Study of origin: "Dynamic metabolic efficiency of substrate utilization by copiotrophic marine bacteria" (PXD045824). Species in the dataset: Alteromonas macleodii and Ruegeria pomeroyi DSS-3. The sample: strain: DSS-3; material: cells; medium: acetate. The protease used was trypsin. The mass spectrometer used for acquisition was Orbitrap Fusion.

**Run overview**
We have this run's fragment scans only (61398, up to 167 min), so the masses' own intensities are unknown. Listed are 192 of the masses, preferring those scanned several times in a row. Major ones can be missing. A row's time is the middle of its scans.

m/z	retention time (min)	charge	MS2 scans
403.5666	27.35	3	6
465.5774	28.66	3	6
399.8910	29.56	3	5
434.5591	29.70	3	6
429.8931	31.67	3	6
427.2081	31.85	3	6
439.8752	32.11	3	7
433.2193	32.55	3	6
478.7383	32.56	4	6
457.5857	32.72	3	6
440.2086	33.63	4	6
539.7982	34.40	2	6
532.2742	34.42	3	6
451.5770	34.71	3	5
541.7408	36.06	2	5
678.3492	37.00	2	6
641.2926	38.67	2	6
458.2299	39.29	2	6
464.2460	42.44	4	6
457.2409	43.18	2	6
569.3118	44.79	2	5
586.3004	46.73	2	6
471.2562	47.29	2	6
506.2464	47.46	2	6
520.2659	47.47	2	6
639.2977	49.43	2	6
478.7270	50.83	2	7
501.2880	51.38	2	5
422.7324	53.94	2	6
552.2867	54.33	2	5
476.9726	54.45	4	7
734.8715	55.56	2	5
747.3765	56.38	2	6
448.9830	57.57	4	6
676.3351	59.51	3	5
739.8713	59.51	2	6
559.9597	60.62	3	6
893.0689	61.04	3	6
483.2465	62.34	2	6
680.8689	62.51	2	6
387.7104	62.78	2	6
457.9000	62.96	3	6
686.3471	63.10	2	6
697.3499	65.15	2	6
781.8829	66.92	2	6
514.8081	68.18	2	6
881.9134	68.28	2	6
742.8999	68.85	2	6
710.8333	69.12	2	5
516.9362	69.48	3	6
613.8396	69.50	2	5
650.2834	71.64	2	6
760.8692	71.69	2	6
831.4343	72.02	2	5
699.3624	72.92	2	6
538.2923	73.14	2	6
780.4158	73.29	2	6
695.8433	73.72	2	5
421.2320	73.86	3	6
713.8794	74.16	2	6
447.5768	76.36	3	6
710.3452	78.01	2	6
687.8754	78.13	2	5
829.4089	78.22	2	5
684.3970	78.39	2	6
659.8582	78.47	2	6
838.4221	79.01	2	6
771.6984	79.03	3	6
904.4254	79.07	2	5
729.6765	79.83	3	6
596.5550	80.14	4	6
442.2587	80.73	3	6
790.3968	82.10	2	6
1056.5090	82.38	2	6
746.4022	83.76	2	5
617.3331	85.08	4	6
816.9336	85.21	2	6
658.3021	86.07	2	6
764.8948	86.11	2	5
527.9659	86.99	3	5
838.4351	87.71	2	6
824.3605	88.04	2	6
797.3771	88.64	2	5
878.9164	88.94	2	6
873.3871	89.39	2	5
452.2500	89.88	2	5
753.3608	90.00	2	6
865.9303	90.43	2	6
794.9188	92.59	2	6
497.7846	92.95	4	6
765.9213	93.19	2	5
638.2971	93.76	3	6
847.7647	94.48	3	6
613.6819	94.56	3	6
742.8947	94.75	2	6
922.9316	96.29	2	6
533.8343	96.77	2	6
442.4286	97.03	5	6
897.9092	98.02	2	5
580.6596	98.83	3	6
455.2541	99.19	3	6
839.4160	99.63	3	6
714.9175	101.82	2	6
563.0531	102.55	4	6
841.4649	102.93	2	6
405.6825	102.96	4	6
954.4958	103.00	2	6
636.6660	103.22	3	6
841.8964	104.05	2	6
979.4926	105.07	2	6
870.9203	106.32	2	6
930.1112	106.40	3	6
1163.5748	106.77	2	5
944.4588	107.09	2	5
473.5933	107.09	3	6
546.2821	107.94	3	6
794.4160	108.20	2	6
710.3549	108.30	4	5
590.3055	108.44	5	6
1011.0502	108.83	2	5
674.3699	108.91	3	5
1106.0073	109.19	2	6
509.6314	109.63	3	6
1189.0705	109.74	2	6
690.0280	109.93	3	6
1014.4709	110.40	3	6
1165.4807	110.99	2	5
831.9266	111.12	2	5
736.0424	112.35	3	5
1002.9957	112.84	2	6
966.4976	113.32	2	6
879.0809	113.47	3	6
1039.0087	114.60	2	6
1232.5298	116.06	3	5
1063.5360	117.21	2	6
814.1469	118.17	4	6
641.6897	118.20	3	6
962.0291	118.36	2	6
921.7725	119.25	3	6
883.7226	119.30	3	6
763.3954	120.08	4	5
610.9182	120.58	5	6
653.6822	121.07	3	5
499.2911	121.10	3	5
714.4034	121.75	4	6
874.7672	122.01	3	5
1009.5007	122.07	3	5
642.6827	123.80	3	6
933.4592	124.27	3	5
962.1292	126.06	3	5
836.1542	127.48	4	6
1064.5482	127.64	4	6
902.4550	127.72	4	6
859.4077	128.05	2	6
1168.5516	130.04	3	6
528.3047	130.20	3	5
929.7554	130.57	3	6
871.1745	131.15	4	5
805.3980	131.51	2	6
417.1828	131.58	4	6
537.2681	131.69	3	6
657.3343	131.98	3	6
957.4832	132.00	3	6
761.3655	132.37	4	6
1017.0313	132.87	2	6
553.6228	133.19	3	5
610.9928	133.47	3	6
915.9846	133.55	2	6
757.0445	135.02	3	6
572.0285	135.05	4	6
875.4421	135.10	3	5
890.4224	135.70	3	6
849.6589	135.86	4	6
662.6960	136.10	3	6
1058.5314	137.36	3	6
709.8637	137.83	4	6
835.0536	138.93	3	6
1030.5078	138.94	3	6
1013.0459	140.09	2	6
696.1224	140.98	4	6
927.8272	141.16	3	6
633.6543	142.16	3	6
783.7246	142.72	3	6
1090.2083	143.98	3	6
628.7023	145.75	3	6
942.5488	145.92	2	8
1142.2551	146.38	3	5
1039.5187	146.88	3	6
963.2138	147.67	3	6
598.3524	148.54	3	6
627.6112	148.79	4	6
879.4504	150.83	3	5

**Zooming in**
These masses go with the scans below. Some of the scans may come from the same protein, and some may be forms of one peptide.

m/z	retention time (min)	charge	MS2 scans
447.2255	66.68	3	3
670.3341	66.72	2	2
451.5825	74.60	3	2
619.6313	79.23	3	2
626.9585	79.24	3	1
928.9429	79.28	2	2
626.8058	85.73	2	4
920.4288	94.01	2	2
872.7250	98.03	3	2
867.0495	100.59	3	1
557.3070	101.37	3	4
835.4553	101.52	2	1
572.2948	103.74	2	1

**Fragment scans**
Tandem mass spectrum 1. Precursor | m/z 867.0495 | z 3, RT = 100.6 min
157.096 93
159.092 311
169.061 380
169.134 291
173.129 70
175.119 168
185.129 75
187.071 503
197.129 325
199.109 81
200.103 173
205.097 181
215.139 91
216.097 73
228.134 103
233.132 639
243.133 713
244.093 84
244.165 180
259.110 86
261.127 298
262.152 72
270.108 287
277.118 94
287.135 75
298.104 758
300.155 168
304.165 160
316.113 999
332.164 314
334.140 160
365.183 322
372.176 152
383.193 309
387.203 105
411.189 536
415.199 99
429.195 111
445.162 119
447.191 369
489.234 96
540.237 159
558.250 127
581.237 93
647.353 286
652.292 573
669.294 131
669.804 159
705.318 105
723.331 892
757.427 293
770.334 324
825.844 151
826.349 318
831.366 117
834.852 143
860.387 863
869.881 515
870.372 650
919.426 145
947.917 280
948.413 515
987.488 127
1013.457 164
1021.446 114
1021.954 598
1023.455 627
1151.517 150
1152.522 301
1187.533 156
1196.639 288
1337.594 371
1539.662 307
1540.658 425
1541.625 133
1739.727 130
Top candidate: EGELEFGVAQSDWQYHAYN[Ammonia-loss]GTSK
Confidence: 0.65
Peak identities: 157.096 -> internal GV, 159.092 -> y3-H2O²⁺, 169.061 -> b2-H2O, 187.071 -> b2, 200.103 -> internal AQ, 205.097 -> internal FG, 215.139 -> internal EL-CO, 216.097 -> internal QS, 228.134 -> internal GVA, 243.133 -> internal EL, 259.110 -> internal EF-H2O, 277.118 -> internal EF, 287.135 -> internal AQS, 298.104 -> b3-H2O, 300.155 -> internal GEL, 304.165 -> internal FGV, 316.113 -> b3, 334.140 -> internal EFG, 372.176 -> internal ELE, 411.189 -> b4-H2O, 429.195 -> b4, 489.234 -> y5, 540.237 -> b5-H2O, 558.250 -> b5, 652.292 -> y6, 669.294 -> y11²⁺, 705.318 -> b6, 723.331 -> y7, 770.334 -> y13²⁺, 825.844 -> y14-NH3²⁺, 860.387 -> y8, 869.881 -> y15²⁺, 919.426 -> y16²⁺, 947.917 -> y17²⁺, 948.413 -> y17²⁺ 13C, 1021.446 -> y18²⁺, 1023.455 -> y9, 1151.517 -> y10, 1337.594 -> y11, 1539.662 -> y13, 1540.658 -> y13 13C, 1739.727 -> b15

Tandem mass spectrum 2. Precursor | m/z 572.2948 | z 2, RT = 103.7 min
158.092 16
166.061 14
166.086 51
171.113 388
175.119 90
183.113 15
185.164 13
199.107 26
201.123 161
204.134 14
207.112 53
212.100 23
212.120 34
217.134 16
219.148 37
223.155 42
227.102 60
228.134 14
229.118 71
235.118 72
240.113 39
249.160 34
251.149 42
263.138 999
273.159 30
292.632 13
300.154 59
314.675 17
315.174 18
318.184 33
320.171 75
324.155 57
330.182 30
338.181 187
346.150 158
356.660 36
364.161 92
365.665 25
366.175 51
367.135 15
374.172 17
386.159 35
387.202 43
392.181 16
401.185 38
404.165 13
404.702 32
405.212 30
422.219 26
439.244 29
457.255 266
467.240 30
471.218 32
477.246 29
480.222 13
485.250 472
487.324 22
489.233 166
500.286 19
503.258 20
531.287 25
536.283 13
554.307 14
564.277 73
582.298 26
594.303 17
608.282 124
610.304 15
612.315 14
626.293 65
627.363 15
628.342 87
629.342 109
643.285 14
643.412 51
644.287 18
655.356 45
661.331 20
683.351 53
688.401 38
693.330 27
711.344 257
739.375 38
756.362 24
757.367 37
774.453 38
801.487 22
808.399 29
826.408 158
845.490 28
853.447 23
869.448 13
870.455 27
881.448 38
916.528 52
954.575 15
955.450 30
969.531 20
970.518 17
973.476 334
Top candidate: AVFSIHPEPF
Confidence: 0.99
Peak identities: 166.086 -> y1, 171.113 -> b2, 183.113 -> internal SI-H2O, 199.107 -> internal PE-CO, 201.123 -> internal SI, 223.155 -> internal IH-CO, 227.102 -> internal PE, 235.118 -> internal HP, 251.149 -> internal IH, 263.138 -> y2, 318.184 -> b3, 320.171 -> internal SIH-H2O, 324.155 -> internal PEP, 338.181 -> internal SIH, 346.150 -> internal HPE-H2O, 364.161 -> internal HPE, 374.172 -> y3-H2O, 387.202 -> b4-H2O, 392.181 -> y3, 404.702 -> y7-H2O²⁺, 405.212 -> b4, 471.218 -> y4-H2O, 477.246 -> internal IHPE, 485.250 -> internal FSIH, 489.233 -> y4, 500.286 -> b5-H2O, 608.282 -> y5-H2O, 626.293 -> y5, 627.363 -> a6, 655.356 -> b6, 739.375 -> y6, 808.399 -> y7-H2O, 826.408 -> y7, 881.448 -> b8, 973.476 -> y8

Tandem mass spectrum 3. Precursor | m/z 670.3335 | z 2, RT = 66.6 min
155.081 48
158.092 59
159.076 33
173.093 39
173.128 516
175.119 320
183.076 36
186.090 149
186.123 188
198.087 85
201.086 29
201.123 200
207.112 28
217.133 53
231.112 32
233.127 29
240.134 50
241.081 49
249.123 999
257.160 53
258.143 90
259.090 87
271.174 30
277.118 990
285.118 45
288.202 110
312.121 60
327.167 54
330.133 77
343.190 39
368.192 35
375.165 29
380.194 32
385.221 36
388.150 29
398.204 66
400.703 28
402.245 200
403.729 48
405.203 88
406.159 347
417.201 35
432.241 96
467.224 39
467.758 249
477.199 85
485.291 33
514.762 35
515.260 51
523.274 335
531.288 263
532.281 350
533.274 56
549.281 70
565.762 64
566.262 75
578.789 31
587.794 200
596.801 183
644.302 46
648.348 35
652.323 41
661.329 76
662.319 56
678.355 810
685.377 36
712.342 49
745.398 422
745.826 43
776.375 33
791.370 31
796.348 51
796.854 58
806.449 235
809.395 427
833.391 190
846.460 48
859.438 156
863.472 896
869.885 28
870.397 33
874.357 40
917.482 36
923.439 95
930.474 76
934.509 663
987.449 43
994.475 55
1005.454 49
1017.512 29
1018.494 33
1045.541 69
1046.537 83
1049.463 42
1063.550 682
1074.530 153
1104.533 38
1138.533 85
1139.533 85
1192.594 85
Top candidate: FEEAGKFENLR
Confidence: 0.99
Peak identities: 158.092 -> y1-NH3, 173.093 -> internal EA-CO, 175.119 -> y1, 183.076 -> internal EA-H2O, 186.123 -> internal GK, 201.086 -> internal EA, 241.081 -> internal EE-H2O, 249.123 -> a2, 257.160 -> internal AGK, 259.090 -> internal EE, 271.174 -> y2-NH3, 277.118 -> b2, 288.202 -> y2, 385.221 -> y3-NH3, 388.150 -> b3-H2O, 402.245 -> y3, 403.729 -> y6²⁺, 406.159 -> b3, 432.241 -> y7²⁺, 467.758 -> y8²⁺, 477.199 -> b4, 523.274 -> y9-H2O²⁺, 531.288 -> y4, 532.281 -> y9²⁺, 587.794 -> y10-H2O²⁺, 596.801 -> y10²⁺, 644.302 -> b6-H2O, 661.329 -> parent-H2O²⁺, 662.319 -> b6, 678.355 -> y5, 791.370 -> b7-H2O, 806.449 -> y6, 863.472 -> y7, 917.482 -> y8-NH3, 934.509 -> y8, 1045.541 -> y9-H2O, 1046.537 -> y9-H2O 13C, 1063.550 -> y9, 1192.594 -> y10

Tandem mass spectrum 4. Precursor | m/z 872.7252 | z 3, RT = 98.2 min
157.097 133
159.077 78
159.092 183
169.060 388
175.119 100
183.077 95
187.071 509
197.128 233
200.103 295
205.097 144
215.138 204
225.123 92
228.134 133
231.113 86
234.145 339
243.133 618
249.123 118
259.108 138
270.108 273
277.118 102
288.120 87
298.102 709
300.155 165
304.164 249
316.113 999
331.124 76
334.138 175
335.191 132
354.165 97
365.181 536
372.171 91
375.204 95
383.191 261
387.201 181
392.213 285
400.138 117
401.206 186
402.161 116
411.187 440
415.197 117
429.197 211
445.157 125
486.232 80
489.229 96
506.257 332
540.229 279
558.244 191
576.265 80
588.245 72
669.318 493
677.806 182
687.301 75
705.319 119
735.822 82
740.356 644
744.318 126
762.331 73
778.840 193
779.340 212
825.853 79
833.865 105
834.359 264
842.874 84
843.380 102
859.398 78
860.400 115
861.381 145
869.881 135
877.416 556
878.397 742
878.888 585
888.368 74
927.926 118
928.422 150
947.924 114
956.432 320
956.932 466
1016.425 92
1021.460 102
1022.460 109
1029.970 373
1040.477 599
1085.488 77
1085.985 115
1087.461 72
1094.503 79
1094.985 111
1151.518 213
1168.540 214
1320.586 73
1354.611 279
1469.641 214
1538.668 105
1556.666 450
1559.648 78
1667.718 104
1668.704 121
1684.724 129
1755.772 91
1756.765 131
Top candidate: EGELEFGVAQSDWQYHAYNGTSK
Confidence: 0.99
Peak identities: 157.097 -> internal GV, 159.077 -> a2, 159.092 -> y3-H2O²⁺, 169.060 -> b2-H2O, 187.071 -> b2, 200.103 -> internal AQ, 205.097 -> internal FG, 215.138 -> internal EL-CO, 225.123 -> internal EL-H2O, 228.134 -> internal GVA, 234.145 -> y2, 243.133 -> internal EL, 249.123 -> internal EF-CO, 259.108 -> internal EF-H2O, 277.118 -> internal EF, 288.120 -> a3, 298.102 -> b3-H2O, 300.155 -> internal GEL, 304.164 -> internal FGV, 316.113 -> b3, 331.124 -> internal QSD, 334.138 -> internal EFG, 335.191 -> y3, 375.204 -> internal FGVA, 392.213 -> y4, 402.161 -> internal AQSD, 411.187 -> b4-H2O, 429.197 -> b4, 489.229 -> y5-NH3, 506.257 -> y5, 540.229 -> b5-H2O, 558.244 -> b5, 576.265 -> y10-NH3²⁺, 669.318 -> y6, 677.806 -> y11²⁺, 687.301 -> b6-H2O, 705.319 -> b6, 740.356 -> y7, 744.318 -> b7-H2O, 762.331 -> b7, 778.840 -> y13²⁺, 779.340 -> y13²⁺ 13C, 833.865 -> y14-H2O²⁺, 834.359 -> y14-NH3²⁺, 842.874 -> y14²⁺, 843.380 -> b8-H2O, 859.398 -> y8-H2O, 860.400 -> y8-NH3, 869.881 -> y15-NH3²⁺, 877.416 -> y8, 878.397 -> y15²⁺, 927.926 -> y16²⁺, 928.422 -> y16²⁺ 13C, 947.924 -> y17-NH3²⁺, 956.432 -> y17²⁺, 956.932 -> y17²⁺ 13C, 1021.460 -> y18-NH3²⁺, 1022.460 -> y9-H2O, 1029.970 -> y18²⁺, 1040.477 -> y9, 1085.488 -> y19-H2O²⁺, 1085.985 -> y19-NH3²⁺, 1094.503 -> y19²⁺, 1151.518 -> y10-NH3, 1168.540 -> y10, 1354.611 -> y11, 1469.641 -> y12, 1538.668 -> y13-H2O, 1556.666 -> y13, 1559.648 -> b14-NH3, 1667.718 -> y14-NH3, 1684.724 -> y14, 1755.772 -> y15, 1756.765 -> y15 13C

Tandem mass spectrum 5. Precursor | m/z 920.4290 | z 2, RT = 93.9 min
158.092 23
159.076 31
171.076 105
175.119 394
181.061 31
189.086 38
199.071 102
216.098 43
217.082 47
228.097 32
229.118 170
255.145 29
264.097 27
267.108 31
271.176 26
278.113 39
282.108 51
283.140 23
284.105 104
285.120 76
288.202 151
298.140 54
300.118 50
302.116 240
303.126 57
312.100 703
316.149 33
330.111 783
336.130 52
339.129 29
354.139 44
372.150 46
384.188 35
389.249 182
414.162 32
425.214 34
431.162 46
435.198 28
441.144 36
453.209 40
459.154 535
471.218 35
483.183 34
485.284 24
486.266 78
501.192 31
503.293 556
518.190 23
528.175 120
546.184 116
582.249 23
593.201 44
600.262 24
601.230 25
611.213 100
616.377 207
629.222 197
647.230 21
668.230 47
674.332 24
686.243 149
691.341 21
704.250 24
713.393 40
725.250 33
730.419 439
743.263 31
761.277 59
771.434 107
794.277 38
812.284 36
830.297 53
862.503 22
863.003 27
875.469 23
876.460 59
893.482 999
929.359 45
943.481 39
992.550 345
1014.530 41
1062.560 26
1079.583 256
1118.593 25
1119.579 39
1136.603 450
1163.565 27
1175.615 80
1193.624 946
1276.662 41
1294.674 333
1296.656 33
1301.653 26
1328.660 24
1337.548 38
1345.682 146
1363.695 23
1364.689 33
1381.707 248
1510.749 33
Top candidate: C[Pyro-carbamidomethyl]SVESTGGSVYNINTIR
Confidence: 0.70
Peak identities: 158.092 -> y1-NH3, 159.076 -> internal TG, 171.076 -> internal ST-H2O, 175.119 -> y1, 189.086 -> internal ST, 199.071 -> internal ES-H2O, 216.098 -> internal NT, 217.082 -> internal ES, 229.118 -> internal VE, 271.176 -> y2-NH3, 278.113 -> internal YN, 288.202 -> y2, 298.140 -> internal SVE-H2O, 302.116 -> a3, 312.100 -> b3-H2O, 316.149 -> internal SVE, 330.111 -> b3, 389.249 -> y3, 431.162 -> a4, 441.144 -> b4-H2O, 459.154 -> b4, 485.284 -> y4-H2O, 486.266 -> y4-NH3, 503.293 -> y4, 518.190 -> a5, 528.175 -> b5-H2O, 546.184 -> b5, 616.377 -> y5, 629.222 -> b6-H2O, 647.230 -> b6, 686.243 -> b7-H2O, 704.250 -> b7, 713.393 -> y6-NH3, 730.419 -> y6, 743.263 -> b8-H2O, 761.277 -> b8, 830.297 -> b9-H2O, 875.469 -> y7-H2O, 876.460 -> y7-NH3, 893.482 -> y7, 929.359 -> b10-H2O, 992.550 -> y8, 1062.560 -> y9-NH3, 1079.583 -> y9, 1118.593 -> y10-H2O, 1119.579 -> y10-NH3, 1136.603 -> y10, 1175.615 -> y11-H2O, 1193.624 -> y11, 1276.662 -> y12-H2O, 1294.674 -> y12, 1363.695 -> y13-H2O, 1364.689 -> y13-NH3, 1381.707 -> y13, 1510.749 -> y14

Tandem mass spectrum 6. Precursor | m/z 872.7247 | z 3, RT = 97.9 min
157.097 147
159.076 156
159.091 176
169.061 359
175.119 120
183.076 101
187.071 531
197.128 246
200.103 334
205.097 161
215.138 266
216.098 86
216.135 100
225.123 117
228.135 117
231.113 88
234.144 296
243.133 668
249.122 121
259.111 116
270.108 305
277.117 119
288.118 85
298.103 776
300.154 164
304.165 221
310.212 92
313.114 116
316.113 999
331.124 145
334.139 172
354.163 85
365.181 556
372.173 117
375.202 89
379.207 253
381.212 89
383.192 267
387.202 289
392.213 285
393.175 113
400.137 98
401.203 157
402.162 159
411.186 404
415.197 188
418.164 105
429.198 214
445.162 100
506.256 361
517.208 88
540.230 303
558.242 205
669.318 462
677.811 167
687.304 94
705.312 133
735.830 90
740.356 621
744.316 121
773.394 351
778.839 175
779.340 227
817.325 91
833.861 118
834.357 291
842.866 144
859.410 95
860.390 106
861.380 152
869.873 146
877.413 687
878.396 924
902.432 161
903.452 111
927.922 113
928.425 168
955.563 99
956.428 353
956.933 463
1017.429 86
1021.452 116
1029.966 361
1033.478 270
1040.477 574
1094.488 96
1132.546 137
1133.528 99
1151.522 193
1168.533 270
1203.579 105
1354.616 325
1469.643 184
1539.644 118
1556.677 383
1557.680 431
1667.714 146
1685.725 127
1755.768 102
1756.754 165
The same precursor as scan 4 and at about the same time. The peaks in common include that scan's y13²⁺, y14²⁺, y15, y15²⁺, y16²⁺, y17²⁺, y18²⁺ and y19²⁺.
Top candidate: EGELEFGVAQSDWQYHAYNGTSK
Confidence: 0.99
Peak identities: 157.097 -> internal GV, 159.076 -> a2, 159.091 -> imm(W), 169.061 -> b2-H2O, 187.071 -> b2, 200.103 -> internal AQ, 205.097 -> internal FG, 215.138 -> internal EL-CO, 216.098 -> internal QS, 216.135 -> y2-H2O, 225.123 -> internal EL-H2O, 228.135 -> internal GVA, 234.144 -> y2, 243.133 -> internal EL, 249.122 -> internal EF-CO, 277.117 -> internal EF, 288.118 -> a3, 298.103 -> b3-H2O, 300.154 -> internal GEL, 304.165 -> internal FGV, 313.114 -> internal QSD-H2O, 316.113 -> b3, 331.124 -> internal QSD, 334.139 -> internal EFG, 354.163 -> internal ELE-H2O, 372.173 -> internal ELE, 375.202 -> internal FGVA, 392.213 -> y4, 401.203 -> a4, 402.162 -> internal AQSD, 411.186 -> b4-H2O, 429.198 -> b4, 506.256 -> y5, 540.230 -> b5-H2O, 558.242 -> b5, 669.318 -> y6, 677.811 -> y11²⁺, 687.304 -> b6-H2O, 705.312 -> b6, 740.356 -> y7, 744.316 -> b7-H2O, 778.839 -> y13²⁺, 779.340 -> y13²⁺ 13C, 833.861 -> y14-H2O²⁺, 834.357 -> y14-NH3²⁺, 842.866 -> y14²⁺, 859.410 -> y8-H2O, 860.390 -> y8-NH3, 869.873 -> y15-NH3²⁺, 877.413 -> y8, 878.396 -> y15²⁺, 927.922 -> y16²⁺, 928.425 -> y16²⁺ 13C, 956.428 -> y17²⁺, 956.933 -> y17²⁺ 13C, 1021.452 -> y18-NH3²⁺, 1029.966 -> y18²⁺, 1040.477 -> y9, 1094.488 -> y19²⁺, 1168.533 -> y10, 1354.616 -> y11, 1469.643 -> y12, 1539.644 -> y13-NH3, 1556.677 -> y13, 1557.680 -> y13 13C, 1667.714 -> y14-NH3, 1755.768 -> y15

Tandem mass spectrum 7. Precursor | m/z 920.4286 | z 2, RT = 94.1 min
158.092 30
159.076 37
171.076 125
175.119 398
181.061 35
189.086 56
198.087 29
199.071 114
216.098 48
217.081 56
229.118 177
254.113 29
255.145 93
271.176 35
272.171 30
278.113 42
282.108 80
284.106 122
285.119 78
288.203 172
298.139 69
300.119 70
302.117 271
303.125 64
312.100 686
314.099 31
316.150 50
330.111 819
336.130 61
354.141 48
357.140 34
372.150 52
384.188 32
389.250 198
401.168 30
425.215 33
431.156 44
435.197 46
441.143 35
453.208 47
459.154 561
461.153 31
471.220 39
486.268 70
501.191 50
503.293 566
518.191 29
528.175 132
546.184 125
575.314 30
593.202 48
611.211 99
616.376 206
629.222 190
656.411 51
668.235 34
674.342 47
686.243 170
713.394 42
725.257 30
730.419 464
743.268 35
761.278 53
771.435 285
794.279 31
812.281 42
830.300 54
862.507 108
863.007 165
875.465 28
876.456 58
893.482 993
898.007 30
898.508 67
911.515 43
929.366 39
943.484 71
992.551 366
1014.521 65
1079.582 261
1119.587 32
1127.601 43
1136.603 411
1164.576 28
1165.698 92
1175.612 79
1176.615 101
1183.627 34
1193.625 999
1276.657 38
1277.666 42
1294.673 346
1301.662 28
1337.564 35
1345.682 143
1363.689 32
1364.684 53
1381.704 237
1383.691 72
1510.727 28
Top candidate: C[Pyro-carbamidomethyl]SVESTGGSVYNINTIR
Confidence: 0.70
Peak identities: 158.092 -> y1-NH3, 159.076 -> internal TG, 171.076 -> internal ST-H2O, 175.119 -> y1, 189.086 -> internal ST, 198.087 -> internal NT-H2O, 199.071 -> internal ES-H2O, 216.098 -> internal NT, 217.081 -> internal ES, 229.118 -> internal VE, 271.176 -> y2-NH3, 278.113 -> internal YN, 288.203 -> y2, 298.139 -> internal SVE-H2O, 302.117 -> a3, 312.100 -> b3-H2O, 316.150 -> internal SVE, 330.111 -> b3, 389.250 -> y3, 431.156 -> a4, 441.143 -> b4-H2O, 459.154 -> b4, 486.268 -> y4-NH3, 503.293 -> y4, 518.191 -> a5, 528.175 -> b5-H2O, 546.184 -> b5, 616.376 -> y5, 629.222 -> b6-H2O, 686.243 -> b7-H2O, 713.394 -> y6-NH3, 730.419 -> y6, 743.268 -> b8-H2O, 761.278 -> b8, 830.300 -> b9-H2O, 875.465 -> y7-H2O, 876.456 -> y7-NH3, 893.482 -> y7, 929.366 -> b10-H2O, 992.551 -> y8, 1079.582 -> y9, 1119.587 -> y10-NH3, 1136.603 -> y10, 1175.612 -> y11-H2O, 1176.615 -> y11-H2O 13C, 1193.625 -> y11, 1276.657 -> y12-H2O, 1277.666 -> y12-H2O 13C, 1294.673 -> y12, 1337.564 -> b13, 1363.689 -> y13-H2O, 1364.684 -> y13-NH3, 1381.704 -> y13

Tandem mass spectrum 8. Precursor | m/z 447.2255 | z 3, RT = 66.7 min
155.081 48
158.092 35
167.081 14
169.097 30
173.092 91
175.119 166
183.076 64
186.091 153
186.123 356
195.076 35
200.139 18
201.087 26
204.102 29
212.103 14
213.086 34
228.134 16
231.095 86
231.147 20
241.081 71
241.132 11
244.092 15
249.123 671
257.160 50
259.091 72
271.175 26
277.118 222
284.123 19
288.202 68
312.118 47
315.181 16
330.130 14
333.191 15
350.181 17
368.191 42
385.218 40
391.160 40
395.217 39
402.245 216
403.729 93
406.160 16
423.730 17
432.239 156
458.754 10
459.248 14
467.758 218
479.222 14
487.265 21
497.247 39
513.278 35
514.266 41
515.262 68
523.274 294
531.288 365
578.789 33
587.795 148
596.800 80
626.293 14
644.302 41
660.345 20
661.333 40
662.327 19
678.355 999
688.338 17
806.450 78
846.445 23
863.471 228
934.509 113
The same neutral mass as scan 3, at another charge and at about the same time. The peaks in common include that scan's y5, y6, y6²⁺, y7, y7²⁺, y8, y8²⁺ and y10²⁺.
Top candidate: FEEAGKFENLR
Confidence: 0.99
Peak identities: 158.092 -> y1-NH3, 173.092 -> internal EA-CO, 175.119 -> y1, 183.076 -> internal EA-H2O, 186.123 -> internal GK, 200.139 -> internal NL-CO, 201.087 -> internal EA, 228.134 -> internal NL, 231.095 -> internal EE-CO, 241.081 -> internal EE-H2O, 244.092 -> internal EN, 249.123 -> a2, 257.160 -> internal AGK, 259.091 -> internal EE, 271.175 -> y2-NH3, 277.118 -> b2, 288.202 -> y2, 312.118 -> internal EEA-H2O, 330.130 -> internal EEA, 333.191 -> internal GKF, 385.218 -> y3-NH3, 391.160 -> internal FEN, 395.217 -> y6-NH3²⁺, 402.245 -> y3, 403.729 -> y6²⁺, 406.160 -> b3, 423.730 -> y7-NH3²⁺, 432.239 -> y7²⁺, 458.754 -> y8-H2O²⁺, 459.248 -> y8-NH3²⁺, 467.758 -> y8²⁺, 513.278 -> y4-H2O, 514.266 -> y4-NH3, 523.274 -> y9-H2O²⁺, 531.288 -> y4, 587.795 -> y10-H2O²⁺, 596.800 -> y10²⁺, 644.302 -> b6-H2O, 660.345 -> y5-H2O, 661.333 -> y5-NH3, 678.355 -> y5, 806.450 -> y6, 846.445 -> y7-NH3, 863.471 -> y7, 934.509 -> y8

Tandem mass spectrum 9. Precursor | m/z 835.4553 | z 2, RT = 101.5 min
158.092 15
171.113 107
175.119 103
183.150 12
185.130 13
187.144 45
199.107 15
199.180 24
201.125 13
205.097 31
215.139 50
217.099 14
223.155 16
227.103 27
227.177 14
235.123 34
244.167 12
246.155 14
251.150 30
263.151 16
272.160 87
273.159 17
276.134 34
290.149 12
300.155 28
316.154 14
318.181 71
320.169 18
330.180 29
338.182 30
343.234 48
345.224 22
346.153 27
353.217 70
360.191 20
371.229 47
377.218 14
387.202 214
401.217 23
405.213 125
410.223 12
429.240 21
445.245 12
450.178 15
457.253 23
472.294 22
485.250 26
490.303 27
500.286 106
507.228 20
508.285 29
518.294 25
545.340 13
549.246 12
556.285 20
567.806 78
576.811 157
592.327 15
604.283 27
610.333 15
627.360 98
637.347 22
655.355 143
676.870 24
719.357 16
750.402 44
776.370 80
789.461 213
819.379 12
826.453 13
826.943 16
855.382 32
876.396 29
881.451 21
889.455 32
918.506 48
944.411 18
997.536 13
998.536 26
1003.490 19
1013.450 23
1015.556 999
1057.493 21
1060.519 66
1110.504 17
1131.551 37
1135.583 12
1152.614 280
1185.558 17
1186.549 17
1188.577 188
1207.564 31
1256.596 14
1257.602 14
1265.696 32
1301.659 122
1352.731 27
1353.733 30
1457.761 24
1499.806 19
Against scan 2, the neutral mass is about 526.32 Da heavier. The peaks in common include scan 2's b2, b3, b4, b6 and b8. Moved by the same mass: scan 2's y2 to 789.461 (y7 here), y3 to 918.506 (y8 here), y4 to 1015.556 (y9 here), y5 to 1152.614 (y10 here), y6 to 1265.696 (y11 here).
Top candidate: AVFSIHPEPFTVVAR
Confidence: 0.99
Peak identities: 158.092 -> y1-NH3, 171.113 -> b2, 175.119 -> y1, 199.107 -> internal PE-CO, 201.125 -> internal SI, 223.155 -> internal IH-CO, 227.103 -> internal PE, 246.155 -> y2, 251.150 -> internal IH, 318.181 -> b3, 320.169 -> internal SIH-H2O, 338.182 -> internal SIH, 345.224 -> y3, 377.218 -> a4, 387.202 -> b4-H2O, 405.213 -> b4, 445.245 -> internal PFTV, 485.250 -> internal FSIH, 490.303 -> a5, 500.286 -> b5-H2O, 508.285 -> y9²⁺, 518.294 -> b5, 545.340 -> y5, 567.806 -> y10-H2O²⁺, 576.811 -> y10²⁺, 627.360 -> a6, 637.347 -> b6-H2O, 655.355 -> b6, 676.870 -> y12²⁺, 750.402 -> y13²⁺, 789.461 -> y7, 826.453 -> parent-H2O²⁺, 826.943 -> parent-NH3²⁺, 881.451 -> b8, 918.506 -> y8, 997.536 -> y9-H2O, 998.536 -> y9-NH3, 1015.556 -> y9, 1135.583 -> y10-NH3, 1152.614 -> y10, 1265.696 -> y11, 1352.731 -> y12, 1353.733 -> y12 13C, 1499.806 -> y13
Apparently also in the isolation window: TLGVIGAGNIGGIVC[Carbamidomethyl]DR (2+, m/z 836.45): 215.139 -> b2, 272.160 -> b3, 371.229 -> b4, 450.178 -> y3, 549.246 -> y4, 776.370 -> y7, 889.455 -> y8, 1060.519 -> y10, 1131.551 -> y11, 1188.577 -> y12, 1301.659 -> y13

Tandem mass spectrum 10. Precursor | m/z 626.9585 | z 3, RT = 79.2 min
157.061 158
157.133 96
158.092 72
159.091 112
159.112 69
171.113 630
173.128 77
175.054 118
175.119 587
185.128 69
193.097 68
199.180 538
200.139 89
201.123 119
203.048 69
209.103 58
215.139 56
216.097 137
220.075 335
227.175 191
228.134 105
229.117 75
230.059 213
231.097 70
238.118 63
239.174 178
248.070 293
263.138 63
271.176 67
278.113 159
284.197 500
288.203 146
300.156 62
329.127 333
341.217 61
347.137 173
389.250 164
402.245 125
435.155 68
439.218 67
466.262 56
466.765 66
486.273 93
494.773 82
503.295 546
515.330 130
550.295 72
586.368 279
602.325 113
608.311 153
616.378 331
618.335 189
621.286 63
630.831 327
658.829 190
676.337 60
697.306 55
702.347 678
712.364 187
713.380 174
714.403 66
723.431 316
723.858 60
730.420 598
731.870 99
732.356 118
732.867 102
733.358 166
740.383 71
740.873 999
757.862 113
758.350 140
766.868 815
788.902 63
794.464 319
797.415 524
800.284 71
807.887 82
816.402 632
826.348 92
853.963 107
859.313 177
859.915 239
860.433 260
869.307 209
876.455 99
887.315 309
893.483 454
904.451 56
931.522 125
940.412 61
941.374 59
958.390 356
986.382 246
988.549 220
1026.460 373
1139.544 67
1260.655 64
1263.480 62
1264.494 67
Top candidate: no peptide assigned

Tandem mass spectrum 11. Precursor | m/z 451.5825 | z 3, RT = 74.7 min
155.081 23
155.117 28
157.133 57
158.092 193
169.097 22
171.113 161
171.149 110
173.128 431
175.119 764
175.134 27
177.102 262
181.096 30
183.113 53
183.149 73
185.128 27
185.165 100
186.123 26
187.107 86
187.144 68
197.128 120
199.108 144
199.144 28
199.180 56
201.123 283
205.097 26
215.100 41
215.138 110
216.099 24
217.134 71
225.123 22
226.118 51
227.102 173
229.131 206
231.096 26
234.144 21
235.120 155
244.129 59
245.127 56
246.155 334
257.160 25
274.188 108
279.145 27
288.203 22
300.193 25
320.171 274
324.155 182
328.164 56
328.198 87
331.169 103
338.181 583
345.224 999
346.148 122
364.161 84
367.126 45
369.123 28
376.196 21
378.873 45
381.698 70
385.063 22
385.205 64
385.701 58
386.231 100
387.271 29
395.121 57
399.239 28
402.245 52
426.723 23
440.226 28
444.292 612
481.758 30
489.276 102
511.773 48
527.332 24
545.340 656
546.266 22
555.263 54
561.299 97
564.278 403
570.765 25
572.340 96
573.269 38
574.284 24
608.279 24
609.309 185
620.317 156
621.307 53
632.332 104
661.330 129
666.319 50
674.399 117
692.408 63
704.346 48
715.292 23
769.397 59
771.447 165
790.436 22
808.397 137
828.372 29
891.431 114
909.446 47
Relative to scan 9, this peptide measures about 317.17 Da lighter. Recurring here: scan 9's y1, y2, y3 and y5. Moved by the same mass: scan 9's b5 to 201.123 (b2 here), b6 to 338.181 (b3 here), b8 to 564.278 (b5 here).
Top candidate: SIHPEPFTVVAR
Confidence: 0.99
Peak identities: 158.092 -> y1-NH3, 171.113 -> internal VA, 171.149 -> internal VV-CO, 173.128 -> a2, 175.119 -> y1, 183.113 -> b2-H2O, 199.108 -> internal PE-CO, 199.144 -> internal VV, 201.123 -> b2, 217.134 -> internal PF-CO, 227.102 -> internal PE, 229.131 -> y2-NH3, 235.120 -> internal HP, 245.127 -> internal PF, 246.155 -> y2, 300.193 -> internal TVV, 320.171 -> b3-H2O, 324.155 -> internal PEP, 328.198 -> y3-NH3, 331.169 -> b6²⁺, 338.181 -> b3, 345.224 -> y3, 346.148 -> internal HPE-H2O, 364.161 -> internal HPE, 386.231 -> y7-H2O²⁺, 444.292 -> y4, 527.332 -> y5-H2O, 545.340 -> y5, 546.266 -> b5-H2O, 564.278 -> b5, 661.330 -> b6, 674.399 -> y6-H2O, 692.408 -> y6, 771.447 -> y7-H2O, 808.397 -> b7, 891.431 -> b8-H2O, 909.446 -> b8

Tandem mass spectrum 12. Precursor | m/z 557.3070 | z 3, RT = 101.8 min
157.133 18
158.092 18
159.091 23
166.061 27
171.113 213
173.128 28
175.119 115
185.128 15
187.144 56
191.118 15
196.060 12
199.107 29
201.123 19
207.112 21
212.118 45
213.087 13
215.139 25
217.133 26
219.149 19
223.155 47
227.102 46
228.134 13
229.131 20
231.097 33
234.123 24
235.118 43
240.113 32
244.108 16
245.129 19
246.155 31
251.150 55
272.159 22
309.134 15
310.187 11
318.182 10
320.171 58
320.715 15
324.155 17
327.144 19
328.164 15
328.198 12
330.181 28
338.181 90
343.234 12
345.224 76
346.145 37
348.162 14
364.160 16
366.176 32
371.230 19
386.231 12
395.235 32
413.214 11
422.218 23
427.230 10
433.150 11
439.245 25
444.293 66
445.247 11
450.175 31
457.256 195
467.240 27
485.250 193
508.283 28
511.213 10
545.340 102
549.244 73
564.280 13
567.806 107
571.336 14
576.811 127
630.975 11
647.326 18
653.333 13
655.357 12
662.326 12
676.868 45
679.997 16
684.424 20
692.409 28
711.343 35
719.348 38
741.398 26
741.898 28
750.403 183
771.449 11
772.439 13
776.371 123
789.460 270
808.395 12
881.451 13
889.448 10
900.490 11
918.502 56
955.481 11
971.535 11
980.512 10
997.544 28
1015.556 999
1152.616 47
The same neutral mass as scan 9, at another charge and at about the same time. Shared peaks include that scan's y7, y8, y9, y9²⁺, y10, y10²⁺, y12²⁺ and y13²⁺.
Top candidate: AVFSIHPEPFTVVAR
Confidence: 0.99
Peak identities: 158.092 -> y1-NH3, 171.113 -> b2, 173.128 -> internal SI-CO, 175.119 -> y1, 199.107 -> internal PE-CO, 201.123 -> internal SI, 217.133 -> internal PF-CO, 223.155 -> internal IH-CO, 227.102 -> internal PE, 229.131 -> y2-NH3, 235.118 -> internal HP, 245.129 -> internal PF, 246.155 -> y2, 251.150 -> internal IH, 318.182 -> b3, 320.171 -> internal SIH-H2O, 324.155 -> internal PEP, 328.198 -> y3-NH3, 338.181 -> internal SIH, 345.224 -> y3, 364.160 -> internal HPE, 371.230 -> internal TVVA, 386.231 -> y7-H2O²⁺, 395.235 -> y7²⁺, 444.293 -> y4, 445.247 -> internal PFTV, 485.250 -> internal FSIH, 508.283 -> y9²⁺, 545.340 -> y5, 567.806 -> y10-H2O²⁺, 576.811 -> y10²⁺, 655.357 -> b6, 676.868 -> y12²⁺, 692.409 -> y6, 741.398 -> y13-H2O²⁺, 741.898 -> y13-H2O²⁺ 13C, 750.403 -> y13²⁺, 771.449 -> y7-H2O, 772.439 -> y7-NH3, 789.460 -> y7, 881.451 -> b8, 900.490 -> y8-H2O, 918.502 -> y8, 997.544 -> y9-H2O, 1015.556 -> y9, 1152.616 -> y10

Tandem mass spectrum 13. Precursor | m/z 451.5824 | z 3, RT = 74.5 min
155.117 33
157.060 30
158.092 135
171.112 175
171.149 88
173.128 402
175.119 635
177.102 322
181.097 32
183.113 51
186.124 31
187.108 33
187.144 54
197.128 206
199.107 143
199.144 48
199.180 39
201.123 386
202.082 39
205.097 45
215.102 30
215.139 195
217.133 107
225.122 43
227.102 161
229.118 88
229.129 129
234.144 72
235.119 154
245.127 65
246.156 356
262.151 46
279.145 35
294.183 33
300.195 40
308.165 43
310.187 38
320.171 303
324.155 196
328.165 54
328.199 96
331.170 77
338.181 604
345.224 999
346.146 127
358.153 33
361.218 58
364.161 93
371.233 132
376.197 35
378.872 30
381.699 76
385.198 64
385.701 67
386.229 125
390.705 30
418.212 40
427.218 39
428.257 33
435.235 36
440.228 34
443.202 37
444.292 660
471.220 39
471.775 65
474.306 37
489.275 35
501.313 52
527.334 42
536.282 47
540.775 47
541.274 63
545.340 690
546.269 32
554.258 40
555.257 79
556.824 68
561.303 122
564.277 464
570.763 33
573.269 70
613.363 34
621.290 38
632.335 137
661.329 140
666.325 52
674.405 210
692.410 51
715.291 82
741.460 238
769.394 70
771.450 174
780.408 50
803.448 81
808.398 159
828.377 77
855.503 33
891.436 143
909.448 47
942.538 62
The same precursor as scan 11 and at about the same time. The peaks in common include scan 11's b7, b8, y1, y2, y3, y4, y5 and y6.
Top candidate: SIHPEPFTVVAR
Confidence: 0.99
Peak identities: 158.092 -> y1-NH3, 171.112 -> internal VA, 171.149 -> internal VV-CO, 173.128 -> a2, 175.119 -> y1, 183.113 -> b2-H2O, 199.107 -> internal PE-CO, 199.144 -> internal VV, 201.123 -> b2, 217.133 -> internal PF-CO, 227.102 -> internal PE, 229.129 -> y2-NH3, 235.119 -> internal HP, 245.127 -> internal PF, 246.156 -> y2, 310.187 -> a3, 320.171 -> b3-H2O, 324.155 -> internal PEP, 328.199 -> y3-NH3, 331.170 -> b6²⁺, 338.181 -> b3, 345.224 -> y3, 364.161 -> internal HPE, 386.229 -> y7-H2O²⁺, 435.235 -> b4, 444.292 -> y4, 471.220 -> internal PEPF, 527.334 -> y5-H2O, 536.282 -> a5, 545.340 -> y5, 546.269 -> b5-H2O, 564.277 -> b5, 661.329 -> b6, 692.410 -> y6, 771.450 -> y7-H2O, 780.408 -> a7, 808.398 -> b7, 891.436 -> b8-H2O, 909.448 -> b8

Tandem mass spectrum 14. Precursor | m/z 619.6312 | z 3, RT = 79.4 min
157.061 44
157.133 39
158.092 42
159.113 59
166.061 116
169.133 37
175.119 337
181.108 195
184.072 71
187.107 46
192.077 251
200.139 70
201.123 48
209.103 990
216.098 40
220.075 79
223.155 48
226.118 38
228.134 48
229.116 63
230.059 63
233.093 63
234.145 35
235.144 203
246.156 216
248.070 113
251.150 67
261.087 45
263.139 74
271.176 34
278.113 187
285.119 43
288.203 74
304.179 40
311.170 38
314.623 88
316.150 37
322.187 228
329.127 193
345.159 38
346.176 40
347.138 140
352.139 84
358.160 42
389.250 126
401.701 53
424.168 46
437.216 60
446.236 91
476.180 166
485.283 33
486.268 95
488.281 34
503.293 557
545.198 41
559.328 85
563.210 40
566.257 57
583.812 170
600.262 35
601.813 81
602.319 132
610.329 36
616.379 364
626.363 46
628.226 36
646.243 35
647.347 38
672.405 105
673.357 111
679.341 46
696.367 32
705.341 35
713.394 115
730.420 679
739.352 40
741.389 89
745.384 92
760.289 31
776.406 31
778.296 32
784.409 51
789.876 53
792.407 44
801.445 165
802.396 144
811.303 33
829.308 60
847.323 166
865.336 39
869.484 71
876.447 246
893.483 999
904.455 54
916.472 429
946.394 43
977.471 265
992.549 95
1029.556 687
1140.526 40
Top candidate: C[Carbamidomethyl]SVESTGGSVYNINTIR
Confidence: 0.99
Peak identities: 158.092 -> y1-NH3, 159.113 -> internal SV-CO, 175.119 -> y1, 187.107 -> internal SV, 200.139 -> internal NI-CO, 201.123 -> internal VE-CO, 216.098 -> internal NT, 220.075 -> a2, 228.134 -> internal NI, 229.116 -> internal VE, 230.059 -> b2-H2O, 235.144 -> internal VY-CO, 248.070 -> b2, 263.139 -> internal VY, 271.176 -> y2-NH3, 278.113 -> internal YN, 288.203 -> y2, 316.150 -> internal SVE, 329.127 -> b3-H2O, 347.138 -> b3, 389.250 -> y3, 476.180 -> b4, 485.283 -> y4-H2O, 486.268 -> y4-NH3, 503.293 -> y4, 545.198 -> b5-H2O, 563.210 -> b5, 616.379 -> y5, 646.243 -> b6-H2O, 713.394 -> y6-NH3, 730.420 -> y6, 760.289 -> b8-H2O, 778.296 -> b8, 847.323 -> b9-H2O, 865.336 -> b9, 893.483 -> y7, 946.394 -> b10-H2O, 992.549 -> y8

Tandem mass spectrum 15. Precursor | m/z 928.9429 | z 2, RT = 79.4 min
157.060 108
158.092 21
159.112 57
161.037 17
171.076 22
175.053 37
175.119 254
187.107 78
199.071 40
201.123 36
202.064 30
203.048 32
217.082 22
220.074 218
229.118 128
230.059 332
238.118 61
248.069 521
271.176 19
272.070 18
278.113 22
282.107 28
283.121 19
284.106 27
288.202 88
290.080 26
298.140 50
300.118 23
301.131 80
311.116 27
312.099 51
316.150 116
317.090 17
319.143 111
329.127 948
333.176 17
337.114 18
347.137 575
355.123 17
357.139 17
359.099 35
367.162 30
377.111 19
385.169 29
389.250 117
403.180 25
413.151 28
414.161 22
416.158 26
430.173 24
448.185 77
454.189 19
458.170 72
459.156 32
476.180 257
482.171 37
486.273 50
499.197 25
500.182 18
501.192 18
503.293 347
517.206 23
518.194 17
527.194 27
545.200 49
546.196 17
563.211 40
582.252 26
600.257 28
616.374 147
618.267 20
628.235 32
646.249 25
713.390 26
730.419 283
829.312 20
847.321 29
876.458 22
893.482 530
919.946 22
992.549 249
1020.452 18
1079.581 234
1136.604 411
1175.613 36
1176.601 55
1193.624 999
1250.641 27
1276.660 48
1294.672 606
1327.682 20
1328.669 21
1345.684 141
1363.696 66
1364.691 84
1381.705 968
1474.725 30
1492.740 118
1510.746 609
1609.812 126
The same neutral mass as scan 14, in a different charge state and at about the same time. The peaks in common include scan 14's y1, y2, y3, y4, y5, y6, y7 and y8.
Top candidate: C[Carbamidomethyl]SVESTGGSVYNINTIR
Confidence: 0.99
Peak identities: 158.092 -> y1-NH3, 159.112 -> internal SV-CO, 175.119 -> y1, 187.107 -> internal SV, 199.071 -> internal ES-H2O, 201.123 -> internal VE-CO, 217.082 -> internal ES, 220.074 -> a2, 229.118 -> internal VE, 230.059 -> b2-H2O, 248.069 -> b2, 271.176 -> y2-NH3, 278.113 -> internal YN, 288.202 -> y2, 298.140 -> internal SVE-H2O, 316.150 -> internal SVE, 319.143 -> a3, 329.127 -> b3-H2O, 347.137 -> b3, 389.250 -> y3, 403.180 -> internal SVES, 448.185 -> a4, 458.170 -> b4-H2O, 476.180 -> b4, 503.293 -> y4, 545.200 -> b5-H2O, 563.211 -> b5, 616.374 -> y5, 646.249 -> b6-H2O, 713.390 -> y6-NH3, 730.419 -> y6, 847.321 -> b9-H2O, 876.458 -> y7-NH3, 893.482 -> y7, 992.549 -> y8, 1079.581 -> y9, 1136.604 -> y10, 1175.613 -> y11-H2O, 1176.601 -> y11-NH3, 1193.624 -> y11, 1276.660 -> y12-H2O, 1294.672 -> y12, 1363.696 -> y13-H2O, 1364.691 -> y13-H2O 13C, 1381.705 -> y13, 1492.740 -> y14-H2O, 1510.746 -> y14, 1609.812 -> y15

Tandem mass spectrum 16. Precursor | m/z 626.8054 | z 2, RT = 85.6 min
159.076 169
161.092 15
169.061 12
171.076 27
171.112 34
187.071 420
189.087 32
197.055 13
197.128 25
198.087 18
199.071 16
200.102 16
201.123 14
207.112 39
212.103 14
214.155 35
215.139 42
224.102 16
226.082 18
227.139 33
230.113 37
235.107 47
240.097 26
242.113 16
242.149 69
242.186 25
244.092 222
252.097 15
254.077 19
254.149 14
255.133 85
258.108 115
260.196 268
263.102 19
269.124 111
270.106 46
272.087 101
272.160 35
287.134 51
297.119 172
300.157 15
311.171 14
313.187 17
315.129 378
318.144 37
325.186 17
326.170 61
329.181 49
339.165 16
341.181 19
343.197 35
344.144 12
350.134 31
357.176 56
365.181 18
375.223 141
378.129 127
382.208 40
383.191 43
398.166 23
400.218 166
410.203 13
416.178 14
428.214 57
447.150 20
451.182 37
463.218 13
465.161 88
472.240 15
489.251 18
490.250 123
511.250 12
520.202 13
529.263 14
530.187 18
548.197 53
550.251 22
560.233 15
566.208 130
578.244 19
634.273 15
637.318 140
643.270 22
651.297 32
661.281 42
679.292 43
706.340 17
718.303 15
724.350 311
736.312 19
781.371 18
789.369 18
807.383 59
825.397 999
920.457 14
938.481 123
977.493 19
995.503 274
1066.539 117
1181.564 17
Top candidate: ADAGITSFDDLK
Confidence: 0.99
Peak identities: 159.076 -> a2, 161.092 -> internal TS-CO, 169.061 -> b2-H2O, 171.076 -> internal TS-H2O, 171.112 -> internal GI, 187.071 -> b2, 189.087 -> internal TS, 197.128 -> internal IT-H2O, 207.112 -> internal SF-CO, 215.139 -> internal IT, 230.113 -> a3, 235.107 -> internal SF, 240.097 -> b3-H2O, 242.149 -> internal AGI, 242.186 -> y2-H2O, 244.092 -> internal DAG, 254.149 -> internal GIT-H2O, 258.108 -> b3, 260.196 -> y2, 263.102 -> internal FD, 272.160 -> internal GIT, 287.134 -> a4, 297.119 -> b4-H2O, 315.129 -> b4, 343.197 -> internal AGIT, 344.144 -> internal DDL, 350.134 -> internal SFD, 357.176 -> internal DAGI, 375.223 -> y3, 378.129 -> internal FDD, 400.218 -> a5, 410.203 -> b5-H2O, 428.214 -> b5, 451.182 -> internal TSFD, 465.161 -> internal SFDD, 472.240 -> y4-H2O, 489.251 -> y9-H2O²⁺, 490.250 -> y4, 511.250 -> b6-H2O, 529.263 -> b6, 637.318 -> y5, 706.340 -> y6-H2O, 724.350 -> y6, 807.383 -> y7-H2O, 825.397 -> y7, 938.481 -> y8, 977.493 -> y9-H2O, 995.503 -> y9, 1066.539 -> y10, 1181.564 -> y11

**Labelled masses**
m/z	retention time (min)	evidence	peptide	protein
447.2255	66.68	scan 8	FEEAGKFENLR	TRAP transporter solute receptor, TAXI family (Q5LRE3)
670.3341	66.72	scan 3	FEEAGKFENLR	TRAP transporter solute receptor, TAXI family (Q5LRE3)
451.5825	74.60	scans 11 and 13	SIHPEPFTVVAR	TRAP transporter solute receptor, TAXI family (Q5LRE3)
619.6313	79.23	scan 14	C[Carbamidomethyl]SVESTGGSVYNINTIR	TRAP transporter solute receptor, TAXI family (Q5LRE3)
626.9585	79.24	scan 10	unlabelled	-
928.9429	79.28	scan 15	C[Carbamidomethyl]SVESTGGSVYNINTIR	TRAP transporter solute receptor, TAXI family (Q5LRE3)
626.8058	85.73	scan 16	ADAGITSFDDLK	TRAP transporter solute receptor, TAXI family (Q5LRE3)
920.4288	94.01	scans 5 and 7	C[Pyro-carbamidomethyl]SVESTGGSVYNINTIR (uncertain)	TRAP transporter solute receptor, TAXI family (Q5LRE3), if the peptide is right
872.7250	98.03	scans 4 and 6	EGELEFGVAQSDWQYHAYNGTSK	TRAP transporter solute receptor, TAXI family (Q5LRE3)
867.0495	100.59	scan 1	EGELEFGVAQSDWQYHAYN[Ammonia-loss]GTSK (uncertain)	TRAP transporter solute receptor, TAXI family (Q5LRE3), if the peptide is right
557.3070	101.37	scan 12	AVFSIHPEPFTVVAR	TRAP transporter solute receptor, TAXI family (Q5LRE3)
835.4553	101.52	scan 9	AVFSIHPEPFTVVAR	TRAP transporter solute receptor, TAXI family (Q5LRE3)
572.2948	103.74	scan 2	AVFSIHPEPF	TRAP transporter solute receptor, TAXI family (Q5LRE3)

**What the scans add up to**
- Scans 2, 3, 4, 6, 8, 9, 11, 12, 13, 14, 15 and 16: 7 peptides of TRAP transporter solute receptor, TAXI family (SPO2187, Q5LRE3). These scans cover residues 72-149 of its 333 residues. Scans 1, 5 and 7 may belong here too.